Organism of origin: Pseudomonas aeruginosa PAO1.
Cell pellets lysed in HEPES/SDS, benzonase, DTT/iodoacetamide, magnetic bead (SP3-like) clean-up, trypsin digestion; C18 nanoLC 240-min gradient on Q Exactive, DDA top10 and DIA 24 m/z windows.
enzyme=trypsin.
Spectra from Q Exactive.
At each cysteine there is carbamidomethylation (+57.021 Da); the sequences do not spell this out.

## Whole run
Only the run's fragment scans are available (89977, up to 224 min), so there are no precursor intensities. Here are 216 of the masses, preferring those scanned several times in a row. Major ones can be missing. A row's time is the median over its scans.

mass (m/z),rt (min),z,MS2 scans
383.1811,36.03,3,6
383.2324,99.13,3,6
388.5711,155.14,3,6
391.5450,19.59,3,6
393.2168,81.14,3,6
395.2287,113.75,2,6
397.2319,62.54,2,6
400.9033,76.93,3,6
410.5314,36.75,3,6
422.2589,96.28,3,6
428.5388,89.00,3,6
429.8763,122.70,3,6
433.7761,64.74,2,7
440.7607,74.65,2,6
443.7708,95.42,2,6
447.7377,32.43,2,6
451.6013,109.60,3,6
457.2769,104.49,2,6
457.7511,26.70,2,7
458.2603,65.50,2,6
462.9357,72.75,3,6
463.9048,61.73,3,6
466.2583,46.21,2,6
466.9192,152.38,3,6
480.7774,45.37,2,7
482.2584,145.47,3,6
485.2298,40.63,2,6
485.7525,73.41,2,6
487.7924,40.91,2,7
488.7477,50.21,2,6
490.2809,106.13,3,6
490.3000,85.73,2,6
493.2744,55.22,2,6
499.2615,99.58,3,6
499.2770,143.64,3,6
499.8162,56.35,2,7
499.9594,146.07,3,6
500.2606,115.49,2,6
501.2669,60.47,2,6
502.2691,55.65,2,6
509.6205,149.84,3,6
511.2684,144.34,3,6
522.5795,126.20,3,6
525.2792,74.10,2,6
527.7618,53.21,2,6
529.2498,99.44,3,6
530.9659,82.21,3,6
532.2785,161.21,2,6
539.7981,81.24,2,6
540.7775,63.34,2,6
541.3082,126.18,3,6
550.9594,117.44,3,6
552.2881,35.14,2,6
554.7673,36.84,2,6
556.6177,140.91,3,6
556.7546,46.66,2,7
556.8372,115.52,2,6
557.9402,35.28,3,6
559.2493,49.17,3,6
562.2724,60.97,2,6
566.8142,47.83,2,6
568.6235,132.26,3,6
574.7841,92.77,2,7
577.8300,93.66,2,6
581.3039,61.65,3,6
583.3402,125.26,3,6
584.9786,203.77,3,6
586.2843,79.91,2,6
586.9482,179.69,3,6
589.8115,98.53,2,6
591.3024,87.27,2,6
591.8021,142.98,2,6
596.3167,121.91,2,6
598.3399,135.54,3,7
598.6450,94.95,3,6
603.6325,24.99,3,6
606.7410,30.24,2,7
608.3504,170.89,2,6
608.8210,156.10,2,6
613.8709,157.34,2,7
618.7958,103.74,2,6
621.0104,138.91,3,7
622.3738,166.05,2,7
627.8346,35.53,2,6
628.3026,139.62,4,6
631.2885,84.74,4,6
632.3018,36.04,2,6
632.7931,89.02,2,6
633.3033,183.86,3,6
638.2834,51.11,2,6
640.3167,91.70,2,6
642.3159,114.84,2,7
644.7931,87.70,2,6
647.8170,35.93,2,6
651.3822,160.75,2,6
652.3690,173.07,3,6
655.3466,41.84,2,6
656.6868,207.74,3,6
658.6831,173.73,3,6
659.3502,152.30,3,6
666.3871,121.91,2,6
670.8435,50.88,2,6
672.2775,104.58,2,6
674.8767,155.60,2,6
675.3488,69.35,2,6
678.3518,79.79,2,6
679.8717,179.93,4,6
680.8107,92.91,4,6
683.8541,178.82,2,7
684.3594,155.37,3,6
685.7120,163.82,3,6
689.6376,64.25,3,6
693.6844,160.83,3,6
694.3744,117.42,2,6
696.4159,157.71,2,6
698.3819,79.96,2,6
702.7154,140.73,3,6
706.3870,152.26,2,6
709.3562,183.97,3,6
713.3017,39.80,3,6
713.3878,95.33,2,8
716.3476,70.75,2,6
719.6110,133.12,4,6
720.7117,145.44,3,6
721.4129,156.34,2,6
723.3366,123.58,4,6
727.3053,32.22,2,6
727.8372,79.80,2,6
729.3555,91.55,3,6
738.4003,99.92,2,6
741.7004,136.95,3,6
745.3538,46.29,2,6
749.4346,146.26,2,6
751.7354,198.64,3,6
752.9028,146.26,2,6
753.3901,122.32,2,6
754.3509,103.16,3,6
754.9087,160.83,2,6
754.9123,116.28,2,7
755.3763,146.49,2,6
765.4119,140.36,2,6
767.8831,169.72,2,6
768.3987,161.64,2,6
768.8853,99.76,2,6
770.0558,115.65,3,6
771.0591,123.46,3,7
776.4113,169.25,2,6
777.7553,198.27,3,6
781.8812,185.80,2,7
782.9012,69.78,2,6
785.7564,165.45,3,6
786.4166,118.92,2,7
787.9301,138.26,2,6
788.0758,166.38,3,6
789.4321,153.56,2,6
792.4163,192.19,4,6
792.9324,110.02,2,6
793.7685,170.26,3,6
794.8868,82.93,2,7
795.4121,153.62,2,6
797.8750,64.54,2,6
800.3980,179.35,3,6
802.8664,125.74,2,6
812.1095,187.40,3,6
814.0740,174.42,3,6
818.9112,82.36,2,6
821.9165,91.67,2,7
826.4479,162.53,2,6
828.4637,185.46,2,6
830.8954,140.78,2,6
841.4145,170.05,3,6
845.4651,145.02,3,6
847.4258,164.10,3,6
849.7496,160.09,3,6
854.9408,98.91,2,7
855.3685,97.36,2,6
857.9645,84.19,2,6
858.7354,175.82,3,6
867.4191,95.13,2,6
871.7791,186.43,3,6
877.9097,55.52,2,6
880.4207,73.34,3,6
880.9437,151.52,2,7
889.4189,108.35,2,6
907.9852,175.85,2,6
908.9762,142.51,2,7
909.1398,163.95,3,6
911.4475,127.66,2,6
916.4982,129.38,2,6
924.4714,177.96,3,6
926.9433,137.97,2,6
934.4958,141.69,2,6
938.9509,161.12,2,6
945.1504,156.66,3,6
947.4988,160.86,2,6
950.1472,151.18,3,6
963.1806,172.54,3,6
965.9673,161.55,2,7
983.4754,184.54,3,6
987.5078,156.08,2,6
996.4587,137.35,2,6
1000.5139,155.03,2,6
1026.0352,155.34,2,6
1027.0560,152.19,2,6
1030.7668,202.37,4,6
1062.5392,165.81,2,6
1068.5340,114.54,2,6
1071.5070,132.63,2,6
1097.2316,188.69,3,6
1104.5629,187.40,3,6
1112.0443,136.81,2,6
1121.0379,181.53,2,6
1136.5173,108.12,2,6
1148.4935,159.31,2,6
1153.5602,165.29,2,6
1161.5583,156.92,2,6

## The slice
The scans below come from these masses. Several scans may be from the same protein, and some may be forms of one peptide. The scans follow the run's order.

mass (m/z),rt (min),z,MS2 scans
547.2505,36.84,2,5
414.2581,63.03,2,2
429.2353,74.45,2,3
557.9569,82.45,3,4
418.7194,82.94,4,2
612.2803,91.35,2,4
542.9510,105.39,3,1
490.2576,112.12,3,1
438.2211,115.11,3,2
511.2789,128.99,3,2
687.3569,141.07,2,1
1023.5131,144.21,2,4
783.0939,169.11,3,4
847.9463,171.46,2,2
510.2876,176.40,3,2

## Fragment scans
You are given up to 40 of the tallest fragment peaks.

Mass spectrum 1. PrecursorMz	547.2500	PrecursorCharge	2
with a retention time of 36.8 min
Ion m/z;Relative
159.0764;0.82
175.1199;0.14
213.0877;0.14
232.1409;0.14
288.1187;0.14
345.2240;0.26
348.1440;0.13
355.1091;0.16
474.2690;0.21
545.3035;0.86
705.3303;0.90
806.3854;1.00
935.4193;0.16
First choice: SAETCAELGR, probability 0.99
From: HemY N-terminal domain-containing protein (PA5257, Q9HTT8)
Identified fragments:
159.08	b_2
175.12	y_1
232.14	y_2
288.12	b_3
345.22	y_3
474.27	y_4
545.30	y_5
705.33	y_6
806.39	y_7
935.42	y_8

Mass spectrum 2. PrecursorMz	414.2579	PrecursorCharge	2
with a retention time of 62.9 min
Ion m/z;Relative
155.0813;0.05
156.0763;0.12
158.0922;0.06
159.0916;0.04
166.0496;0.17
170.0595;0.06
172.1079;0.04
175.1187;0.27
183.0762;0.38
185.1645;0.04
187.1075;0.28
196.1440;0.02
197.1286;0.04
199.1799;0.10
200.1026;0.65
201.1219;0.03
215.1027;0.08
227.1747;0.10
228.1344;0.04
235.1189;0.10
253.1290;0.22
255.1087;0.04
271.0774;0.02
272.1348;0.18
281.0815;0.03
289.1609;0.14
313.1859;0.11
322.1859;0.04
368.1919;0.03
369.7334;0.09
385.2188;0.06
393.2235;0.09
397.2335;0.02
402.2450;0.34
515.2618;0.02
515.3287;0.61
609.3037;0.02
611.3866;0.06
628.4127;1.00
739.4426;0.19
First choice: AQLLINR, probability 0.99
From: HemY N-terminal domain-containing protein (PA5257, Q9HTT8)
Identified fragments:
158.09	y_1-17
172.11	a_2
175.12	y_1
183.08	b_2-17
199.18	int. LL-28
200.10	b_2
227.17	int. LL
228.13	int. IN
272.13	y_2-17
289.16	y_2
313.19	b_3
385.22	y_3-17
402.25	y_3
515.33	y_4
611.39	y_5-17
628.41	y_5
739.44	y_6-17

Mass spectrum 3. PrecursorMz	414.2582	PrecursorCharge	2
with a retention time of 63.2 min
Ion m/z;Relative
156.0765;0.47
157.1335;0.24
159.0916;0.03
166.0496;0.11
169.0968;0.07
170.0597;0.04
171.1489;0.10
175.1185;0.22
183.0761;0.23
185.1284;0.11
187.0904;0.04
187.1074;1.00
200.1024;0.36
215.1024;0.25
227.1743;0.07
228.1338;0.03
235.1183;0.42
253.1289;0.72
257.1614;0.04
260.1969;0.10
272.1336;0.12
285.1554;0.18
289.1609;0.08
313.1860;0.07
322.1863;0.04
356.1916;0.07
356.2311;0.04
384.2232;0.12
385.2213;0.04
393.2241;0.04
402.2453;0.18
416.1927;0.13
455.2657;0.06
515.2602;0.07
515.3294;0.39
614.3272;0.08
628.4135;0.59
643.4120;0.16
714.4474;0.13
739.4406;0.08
The same precursor as scan 2 and at about the same time. The peaks in common include that scan's b_2, b_3, y_1, y_2, y_3, y_4 and y_5.
First choice: AQLLINR, probability 0.99
From: HemY N-terminal domain-containing protein (PA5257, Q9HTT8)
Identified fragments:
175.12	y_1
183.08	b_2-17
200.10	b_2
272.13	y_2-17
289.16	y_2
313.19	b_3
385.22	y_3-17
402.25	y_3
515.33	y_4
628.41	y_5
739.44	y_6-17

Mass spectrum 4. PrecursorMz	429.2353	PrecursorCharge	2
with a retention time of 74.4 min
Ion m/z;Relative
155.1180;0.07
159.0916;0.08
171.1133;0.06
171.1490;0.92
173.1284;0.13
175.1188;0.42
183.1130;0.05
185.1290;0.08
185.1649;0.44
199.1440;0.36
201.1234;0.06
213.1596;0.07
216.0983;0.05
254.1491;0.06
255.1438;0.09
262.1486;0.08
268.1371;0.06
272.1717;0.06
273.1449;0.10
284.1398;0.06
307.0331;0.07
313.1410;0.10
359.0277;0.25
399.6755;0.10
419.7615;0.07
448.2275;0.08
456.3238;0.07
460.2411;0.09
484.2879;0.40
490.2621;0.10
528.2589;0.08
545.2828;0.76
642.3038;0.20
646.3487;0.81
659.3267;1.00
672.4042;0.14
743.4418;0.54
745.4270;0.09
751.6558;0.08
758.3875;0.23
First choice: VVNPWSR, probability 0.99
From: HemY N-terminal domain-containing protein (PA5257, Q9HTT8)
Identified fragments:
159.09	imm. W
171.15	a_2
175.12	y_1
199.14	b_2
262.15	y_2
273.14	y_4^2+
284.14	int. PW
448.23	y_3
528.26	y_4-17
545.28	y_4
642.30	y_5-17
659.33	y_5
758.39	y_6

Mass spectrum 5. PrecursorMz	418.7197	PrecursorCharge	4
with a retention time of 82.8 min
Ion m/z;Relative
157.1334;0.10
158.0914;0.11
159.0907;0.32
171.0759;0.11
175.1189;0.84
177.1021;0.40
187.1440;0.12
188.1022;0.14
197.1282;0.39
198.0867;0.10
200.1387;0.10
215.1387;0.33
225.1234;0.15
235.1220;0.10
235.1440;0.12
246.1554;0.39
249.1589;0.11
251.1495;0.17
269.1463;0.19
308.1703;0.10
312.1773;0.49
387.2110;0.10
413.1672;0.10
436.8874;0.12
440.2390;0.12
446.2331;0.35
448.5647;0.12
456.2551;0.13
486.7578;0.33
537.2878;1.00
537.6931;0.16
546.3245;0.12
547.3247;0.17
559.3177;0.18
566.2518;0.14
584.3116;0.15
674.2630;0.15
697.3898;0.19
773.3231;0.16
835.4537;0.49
First choice: NTLEELHGLQPQHR, probability 0.99
From: HemY N-terminal domain-containing protein (PA5257, Q9HTT8)
Identified fragments:
158.09	y_1-17
175.12	y_1
187.14	int. TL-28
188.10	a_2
197.13	int. TL-18
198.09	b_2-18
215.14	int. TL
251.15	int. LH
269.15	y_4^2+
308.17	int. LHG
312.18	y_2
440.24	y_3
448.56	y_11^3+
486.76	y_8^2+
537.29	y_4
835.45	y_7

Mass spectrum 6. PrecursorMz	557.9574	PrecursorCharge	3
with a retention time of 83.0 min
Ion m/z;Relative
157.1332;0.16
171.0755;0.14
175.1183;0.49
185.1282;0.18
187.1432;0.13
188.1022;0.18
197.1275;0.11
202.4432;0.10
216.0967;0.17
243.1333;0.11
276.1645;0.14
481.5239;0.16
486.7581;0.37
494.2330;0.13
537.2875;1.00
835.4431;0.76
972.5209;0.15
Same neutral mass as scan 5, in a different charge state and at about the same time. The peaks in common include that scan's y_1, y_4, y_7 and y_8^2+.
First choice: NTLEELHGLQPQHR, probability 0.90
From: HemY N-terminal domain-containing protein (PA5257, Q9HTT8)
Identified fragments:
175.12	y_1
188.10	a_2
216.10	b_2
243.13	int. LE
486.76	y_8^2+
537.29	y_4
835.44	y_7

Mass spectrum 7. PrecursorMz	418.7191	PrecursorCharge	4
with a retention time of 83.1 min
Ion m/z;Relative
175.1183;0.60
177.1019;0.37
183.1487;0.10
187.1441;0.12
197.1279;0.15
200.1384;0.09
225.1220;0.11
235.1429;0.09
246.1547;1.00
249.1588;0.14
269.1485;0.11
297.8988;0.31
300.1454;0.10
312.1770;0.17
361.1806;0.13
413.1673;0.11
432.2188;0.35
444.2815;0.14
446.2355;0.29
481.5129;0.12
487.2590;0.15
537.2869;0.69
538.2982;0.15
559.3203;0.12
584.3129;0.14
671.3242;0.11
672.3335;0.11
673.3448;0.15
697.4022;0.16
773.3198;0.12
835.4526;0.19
Same precursor as scan 5 and at about the same time. The peaks in common include scan 5's y_1, y_2, y_4, y_4^2+ and y_7.
First choice: NTLEELHGLQPQHR, probability 0.90
From: HemY N-terminal domain-containing protein (PA5257, Q9HTT8)
Identified fragments:
175.12	y_1
269.15	y_4^2+
312.18	y_2
537.29	y_4
835.45	y_7

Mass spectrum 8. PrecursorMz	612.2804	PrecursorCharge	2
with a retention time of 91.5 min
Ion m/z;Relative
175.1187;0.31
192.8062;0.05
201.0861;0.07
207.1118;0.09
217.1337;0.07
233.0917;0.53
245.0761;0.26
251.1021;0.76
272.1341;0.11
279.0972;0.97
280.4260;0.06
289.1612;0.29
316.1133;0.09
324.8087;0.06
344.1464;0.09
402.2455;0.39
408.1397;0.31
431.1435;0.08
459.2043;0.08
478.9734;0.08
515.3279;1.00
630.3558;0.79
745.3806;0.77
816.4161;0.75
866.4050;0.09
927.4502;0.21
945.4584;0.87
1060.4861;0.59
First choice: YDEADDLLNR, probability 0.99
From: HemY N-terminal domain-containing protein (PA5257, Q9HTT8)
Identified fragments:
175.12	y_1
201.09	int. EA
245.08	int. DE
251.10	a_2
272.13	y_2-17
279.10	b_2
289.16	y_2
316.11	int. DEA
344.15	int. DDL
402.25	y_3
408.14	b_3
515.33	y_4
630.36	y_5
745.38	y_6
816.42	y_7
927.45	y_8-18
945.46	y_8
1060.49	y_9

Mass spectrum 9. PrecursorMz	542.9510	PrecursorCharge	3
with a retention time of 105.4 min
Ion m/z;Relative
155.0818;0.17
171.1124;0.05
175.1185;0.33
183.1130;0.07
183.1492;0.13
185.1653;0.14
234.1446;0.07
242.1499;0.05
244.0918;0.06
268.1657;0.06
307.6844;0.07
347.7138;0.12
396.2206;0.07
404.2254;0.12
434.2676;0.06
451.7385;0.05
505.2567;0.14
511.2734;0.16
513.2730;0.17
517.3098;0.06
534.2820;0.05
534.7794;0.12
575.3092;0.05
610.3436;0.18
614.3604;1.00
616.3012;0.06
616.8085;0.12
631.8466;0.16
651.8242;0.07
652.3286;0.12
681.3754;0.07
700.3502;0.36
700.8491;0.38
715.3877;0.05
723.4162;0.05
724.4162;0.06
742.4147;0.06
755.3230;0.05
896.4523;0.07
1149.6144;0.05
First choice: GLNEGETALQPLTQR, probability 0.90
From: HemY N-terminal domain-containing protein (PA5257, Q9HTT8)
Identified fragments:
171.11	b_2
175.12	y_1
307.68	y_5^2+
404.23	y_3
517.31	y_4
614.36	y_5
724.42	y_6-18
742.41	y_6
755.32	b_8-17

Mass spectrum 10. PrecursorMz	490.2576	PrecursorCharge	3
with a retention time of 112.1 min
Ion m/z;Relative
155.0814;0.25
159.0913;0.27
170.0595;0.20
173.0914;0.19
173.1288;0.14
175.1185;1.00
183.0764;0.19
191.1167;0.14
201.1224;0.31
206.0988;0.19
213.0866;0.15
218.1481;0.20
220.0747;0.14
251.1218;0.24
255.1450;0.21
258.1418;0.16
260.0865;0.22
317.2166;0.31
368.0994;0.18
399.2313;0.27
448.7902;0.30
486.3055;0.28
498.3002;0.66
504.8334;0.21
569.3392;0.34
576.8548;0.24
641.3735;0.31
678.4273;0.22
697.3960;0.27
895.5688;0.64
First choice: not identified

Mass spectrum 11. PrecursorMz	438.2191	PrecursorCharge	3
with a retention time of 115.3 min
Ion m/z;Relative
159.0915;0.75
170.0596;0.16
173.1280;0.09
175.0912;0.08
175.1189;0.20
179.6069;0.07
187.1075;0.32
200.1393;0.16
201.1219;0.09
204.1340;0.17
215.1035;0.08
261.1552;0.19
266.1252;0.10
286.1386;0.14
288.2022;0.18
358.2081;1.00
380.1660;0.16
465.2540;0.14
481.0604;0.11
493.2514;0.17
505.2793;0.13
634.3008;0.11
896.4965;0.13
First choice: HQGGLWEFPGGK, probability 0.99
From: 8-oxo-dGTP diphosphatase (PA4400, Q9HW06)
Identified fragments:
159.09	imm. W
179.61	y_4^2+
187.11	y_2-17
204.13	y_2
261.16	y_3
266.13	b_2
358.21	y_4
380.17	b_4
465.25	a_5
493.25	b_5
505.28	y_5

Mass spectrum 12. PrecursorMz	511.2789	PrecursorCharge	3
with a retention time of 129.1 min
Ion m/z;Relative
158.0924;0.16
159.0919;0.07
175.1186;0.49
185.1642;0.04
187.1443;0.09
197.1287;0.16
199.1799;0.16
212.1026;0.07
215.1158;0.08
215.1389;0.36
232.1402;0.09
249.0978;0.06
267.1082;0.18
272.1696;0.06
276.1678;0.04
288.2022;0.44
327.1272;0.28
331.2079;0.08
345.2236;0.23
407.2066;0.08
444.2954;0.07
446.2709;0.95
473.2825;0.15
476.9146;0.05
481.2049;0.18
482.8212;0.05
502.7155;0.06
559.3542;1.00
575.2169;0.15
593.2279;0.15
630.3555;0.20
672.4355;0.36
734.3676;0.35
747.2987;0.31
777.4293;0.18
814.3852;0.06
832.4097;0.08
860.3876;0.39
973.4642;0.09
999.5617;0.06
First choice: EHPNDPGLLLTLGR, probability 0.99
From: HemY N-terminal domain-containing protein (PA5257, Q9HTT8)
Identified fragments:
158.09	y_1-17
175.12	y_1
187.14	int. LT-28
197.13	int. LT-18
212.10	int. PN
215.12	y_2-17
215.14	int. LT
232.14	y_2
249.10	b_2-18
267.11	b_2
327.13	int. PND
345.22	y_3
446.27	y_4
481.20	int. PNDPG
559.35	y_5
575.22	b_5-18
593.23	b_5
672.44	y_6
747.30	b_7
860.39	b_8
973.46	b_9

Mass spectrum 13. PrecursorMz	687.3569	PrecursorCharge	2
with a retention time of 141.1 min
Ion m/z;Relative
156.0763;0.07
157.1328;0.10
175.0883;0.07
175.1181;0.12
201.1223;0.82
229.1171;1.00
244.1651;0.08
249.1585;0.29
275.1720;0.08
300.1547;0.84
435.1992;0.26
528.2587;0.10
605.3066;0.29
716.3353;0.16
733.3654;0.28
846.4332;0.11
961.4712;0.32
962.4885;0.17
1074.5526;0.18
First choice: DLAIDIQGLCAGK, probability 0.99
From: 8-oxo-dGTP diphosphatase (PA4400, Q9HW06)
Identified fragments:
201.12	a_2
229.12	b_2
275.17	y_3
300.15	b_3
435.20	y_4
528.26	b_5
605.31	y_6
716.34	y_7-17
733.37	y_7
846.43	y_8
961.47	y_9
1074.55	y_10

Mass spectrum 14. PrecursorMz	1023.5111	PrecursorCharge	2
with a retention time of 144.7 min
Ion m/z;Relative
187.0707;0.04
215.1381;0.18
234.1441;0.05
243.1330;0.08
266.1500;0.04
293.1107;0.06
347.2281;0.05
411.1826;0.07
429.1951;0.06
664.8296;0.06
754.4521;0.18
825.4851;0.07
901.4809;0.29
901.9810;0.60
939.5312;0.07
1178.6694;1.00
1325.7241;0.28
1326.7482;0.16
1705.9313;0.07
First choice: ELADYEFPAANAPIVQAAR, probability 0.90
From: 8-oxo-dGTP diphosphatase (PA4400, Q9HW06)
Identified fragments:
187.07	int. AD
215.14	a_2
243.13	b_2
293.11	int. YE
411.18	b_4-18
429.20	b_4
754.45	y_7
825.49	y_8
939.53	y_9
1325.72	y_13

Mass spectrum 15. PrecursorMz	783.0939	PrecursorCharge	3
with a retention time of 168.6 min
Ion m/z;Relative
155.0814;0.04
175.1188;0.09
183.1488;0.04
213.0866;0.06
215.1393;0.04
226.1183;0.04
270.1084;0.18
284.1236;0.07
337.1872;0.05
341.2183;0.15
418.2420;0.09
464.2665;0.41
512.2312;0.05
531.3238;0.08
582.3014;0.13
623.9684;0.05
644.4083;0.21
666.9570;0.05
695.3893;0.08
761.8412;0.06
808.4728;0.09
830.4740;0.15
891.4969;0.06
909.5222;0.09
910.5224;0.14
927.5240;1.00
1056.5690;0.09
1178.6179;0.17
First choice: LPAHYLITPDGLEPGELISGVR, probability 0.99
From: 8-oxo-dGTP diphosphatase (PA4400, Q9HW06)
Identified fragments:
155.08	int. PG
175.12	y_1
183.15	a_2
213.09	int. PD
215.14	int. IT
270.11	int. PDG
284.12	int. EPG
418.24	y_4
464.27	y_9^2+
512.23	int. PDGLE
531.32	y_5
582.30	b_5
644.41	y_6
695.39	b_6
808.47	b_7
830.47	y_8
909.52	b_8
927.52	y_9
1056.57	y_10
1178.62	b_11

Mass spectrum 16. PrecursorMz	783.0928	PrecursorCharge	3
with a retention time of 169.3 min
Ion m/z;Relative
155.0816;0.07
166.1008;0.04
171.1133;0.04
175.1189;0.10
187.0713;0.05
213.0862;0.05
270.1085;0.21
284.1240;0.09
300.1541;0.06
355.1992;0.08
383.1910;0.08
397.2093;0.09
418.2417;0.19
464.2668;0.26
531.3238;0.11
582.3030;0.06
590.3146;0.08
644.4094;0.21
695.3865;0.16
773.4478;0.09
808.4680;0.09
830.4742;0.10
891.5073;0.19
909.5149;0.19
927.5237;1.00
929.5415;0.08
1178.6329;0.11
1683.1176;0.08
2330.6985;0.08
Same precursor as scan 15. The peaks in common include that scan's b_8, y_1, y_4, y_5, y_6, y_8, y_9 and y_9^2+.
First choice: LPAHYLITPDGLEPGELISGVR, probability 0.99
From: 8-oxo-dGTP diphosphatase (PA4400, Q9HW06)
Identified fragments:
155.08	int. PG
171.11	int. GL
175.12	y_1
187.07	int. GE
213.09	int. PD
270.11	int. PDG
284.12	int. EPG
300.15	int. GLE
383.19	int. PDGL
397.21	int. GLEP
418.24	y_4
464.27	y_9^2+
531.32	y_5
582.30	b_5
644.41	y_6
695.39	b_6
773.45	y_7
808.47	b_7
830.47	y_8
891.51	b_8-18
909.51	b_8
927.52	y_9

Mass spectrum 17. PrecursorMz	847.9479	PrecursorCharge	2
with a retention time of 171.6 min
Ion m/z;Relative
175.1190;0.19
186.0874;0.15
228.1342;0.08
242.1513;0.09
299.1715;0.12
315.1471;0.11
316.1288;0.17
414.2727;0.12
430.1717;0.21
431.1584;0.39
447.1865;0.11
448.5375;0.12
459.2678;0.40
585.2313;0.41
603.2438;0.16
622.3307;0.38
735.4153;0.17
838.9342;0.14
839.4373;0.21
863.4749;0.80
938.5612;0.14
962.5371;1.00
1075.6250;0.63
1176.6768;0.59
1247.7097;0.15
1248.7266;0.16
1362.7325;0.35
First choice: QGFDATLVQLYGQVR, probability 0.99
From: HemY N-terminal domain-containing protein (PA5257, Q9HTT8)
Identified fragments:
175.12	y_1
186.09	b_2
228.13	int. VQ
242.15	int. QL
315.15	b_3-18
316.13	b_3-17
430.17	b_4-18
431.16	b_4-17
459.27	y_4
603.24	b_6-17
622.33	y_5
735.42	y_6
838.93	prec-18^2+
839.44	prec-17^2+
863.47	y_7
962.54	y_8
1075.63	y_9
1176.68	y_10
1247.71	y_11
1362.73	y_12

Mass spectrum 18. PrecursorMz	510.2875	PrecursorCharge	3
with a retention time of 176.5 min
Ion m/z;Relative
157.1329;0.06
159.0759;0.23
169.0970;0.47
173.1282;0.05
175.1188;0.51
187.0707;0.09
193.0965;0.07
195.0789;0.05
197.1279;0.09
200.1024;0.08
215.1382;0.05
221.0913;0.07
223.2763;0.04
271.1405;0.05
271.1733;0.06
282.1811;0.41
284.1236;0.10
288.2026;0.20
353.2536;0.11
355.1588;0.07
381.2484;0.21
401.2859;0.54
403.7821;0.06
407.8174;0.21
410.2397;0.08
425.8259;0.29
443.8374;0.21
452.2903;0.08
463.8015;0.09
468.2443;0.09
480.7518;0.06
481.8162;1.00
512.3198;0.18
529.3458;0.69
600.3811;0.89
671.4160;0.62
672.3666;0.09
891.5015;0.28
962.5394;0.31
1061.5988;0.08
First choice: ADPAIVAGYAAQLLR, probability 0.99
From: HemY N-terminal domain-containing protein (PA5257, Q9HTT8)
Identified fragments:
159.08	a_2
169.10	int. PA
175.12	y_1
187.07	b_2
193.10	int. GY-28
200.10	int. AQ
221.09	int. GY
271.14	int. AAQ
271.17	y_2-17
282.18	int. PAI
284.12	b_3
288.20	y_2
355.16	b_4
381.25	int. PAIV
401.29	y_3
468.24	b_5
512.32	y_4-17
529.35	y_4
600.38	y_5
671.42	y_6
891.50	y_8
962.54	y_9
1061.60	y_10

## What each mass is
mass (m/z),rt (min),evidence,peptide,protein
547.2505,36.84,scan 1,SAETCAELGR,HemY N-terminal domain-containing protein (Q9HTT8)
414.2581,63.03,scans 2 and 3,AQLLINR,HemY N-terminal domain-containing protein (Q9HTT8)
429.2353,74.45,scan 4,VVNPWSR,HemY N-terminal domain-containing protein (Q9HTT8)
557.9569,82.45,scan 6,NTLEELHGLQPQHR,HemY N-terminal domain-containing protein (Q9HTT8)
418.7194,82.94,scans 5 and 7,NTLEELHGLQPQHR,HemY N-terminal domain-containing protein (Q9HTT8)
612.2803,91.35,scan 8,YDEADDLLNR,HemY N-terminal domain-containing protein (Q9HTT8)
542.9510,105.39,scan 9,GLNEGETALQPLTQR,HemY N-terminal domain-containing protein (Q9HTT8)
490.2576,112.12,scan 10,not assigned,-
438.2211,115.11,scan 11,HQGGLWEFPGGK,8-oxo-dGTP diphosphatase (Q9HW06)
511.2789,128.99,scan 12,EHPNDPGLLLTLGR,HemY N-terminal domain-containing protein (Q9HTT8)
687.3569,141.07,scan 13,DLAIDIQGLCAGK,8-oxo-dGTP diphosphatase (Q9HW06)
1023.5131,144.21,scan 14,ELADYEFPAANAPIVQAAR,8-oxo-dGTP diphosphatase (Q9HW06)
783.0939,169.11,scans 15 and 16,LPAHYLITPDGLEPGELISGVR,8-oxo-dGTP diphosphatase (Q9HW06)
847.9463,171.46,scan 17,QGFDATLVQLYGQVR,HemY N-terminal domain-containing protein (Q9HTT8)
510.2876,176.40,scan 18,ADPAIVAGYAAQLLR,HemY N-terminal domain-containing protein (Q9HTT8)

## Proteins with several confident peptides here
- Scans 1, 2, 3, 4, 5, 6, 7, 8, 9, 12, 17 and 18: 9 peptides of HemY N-terminal domain-containing protein (PA5257, Q9HTT8). These scans cover residues 72-78, 135-144, 161-167, 175-188, 244-258, 268-282, 299-313, 330-343 and 367-376 of its 412 residues.
- Scans 11, 13, 14, 15 and 16: 4 peptides of 8-oxo-dGTP diphosphatase (PA4400, Q9HW06). These scans cover residues 28-39, 109-149 and 173-185 of its 315 residues.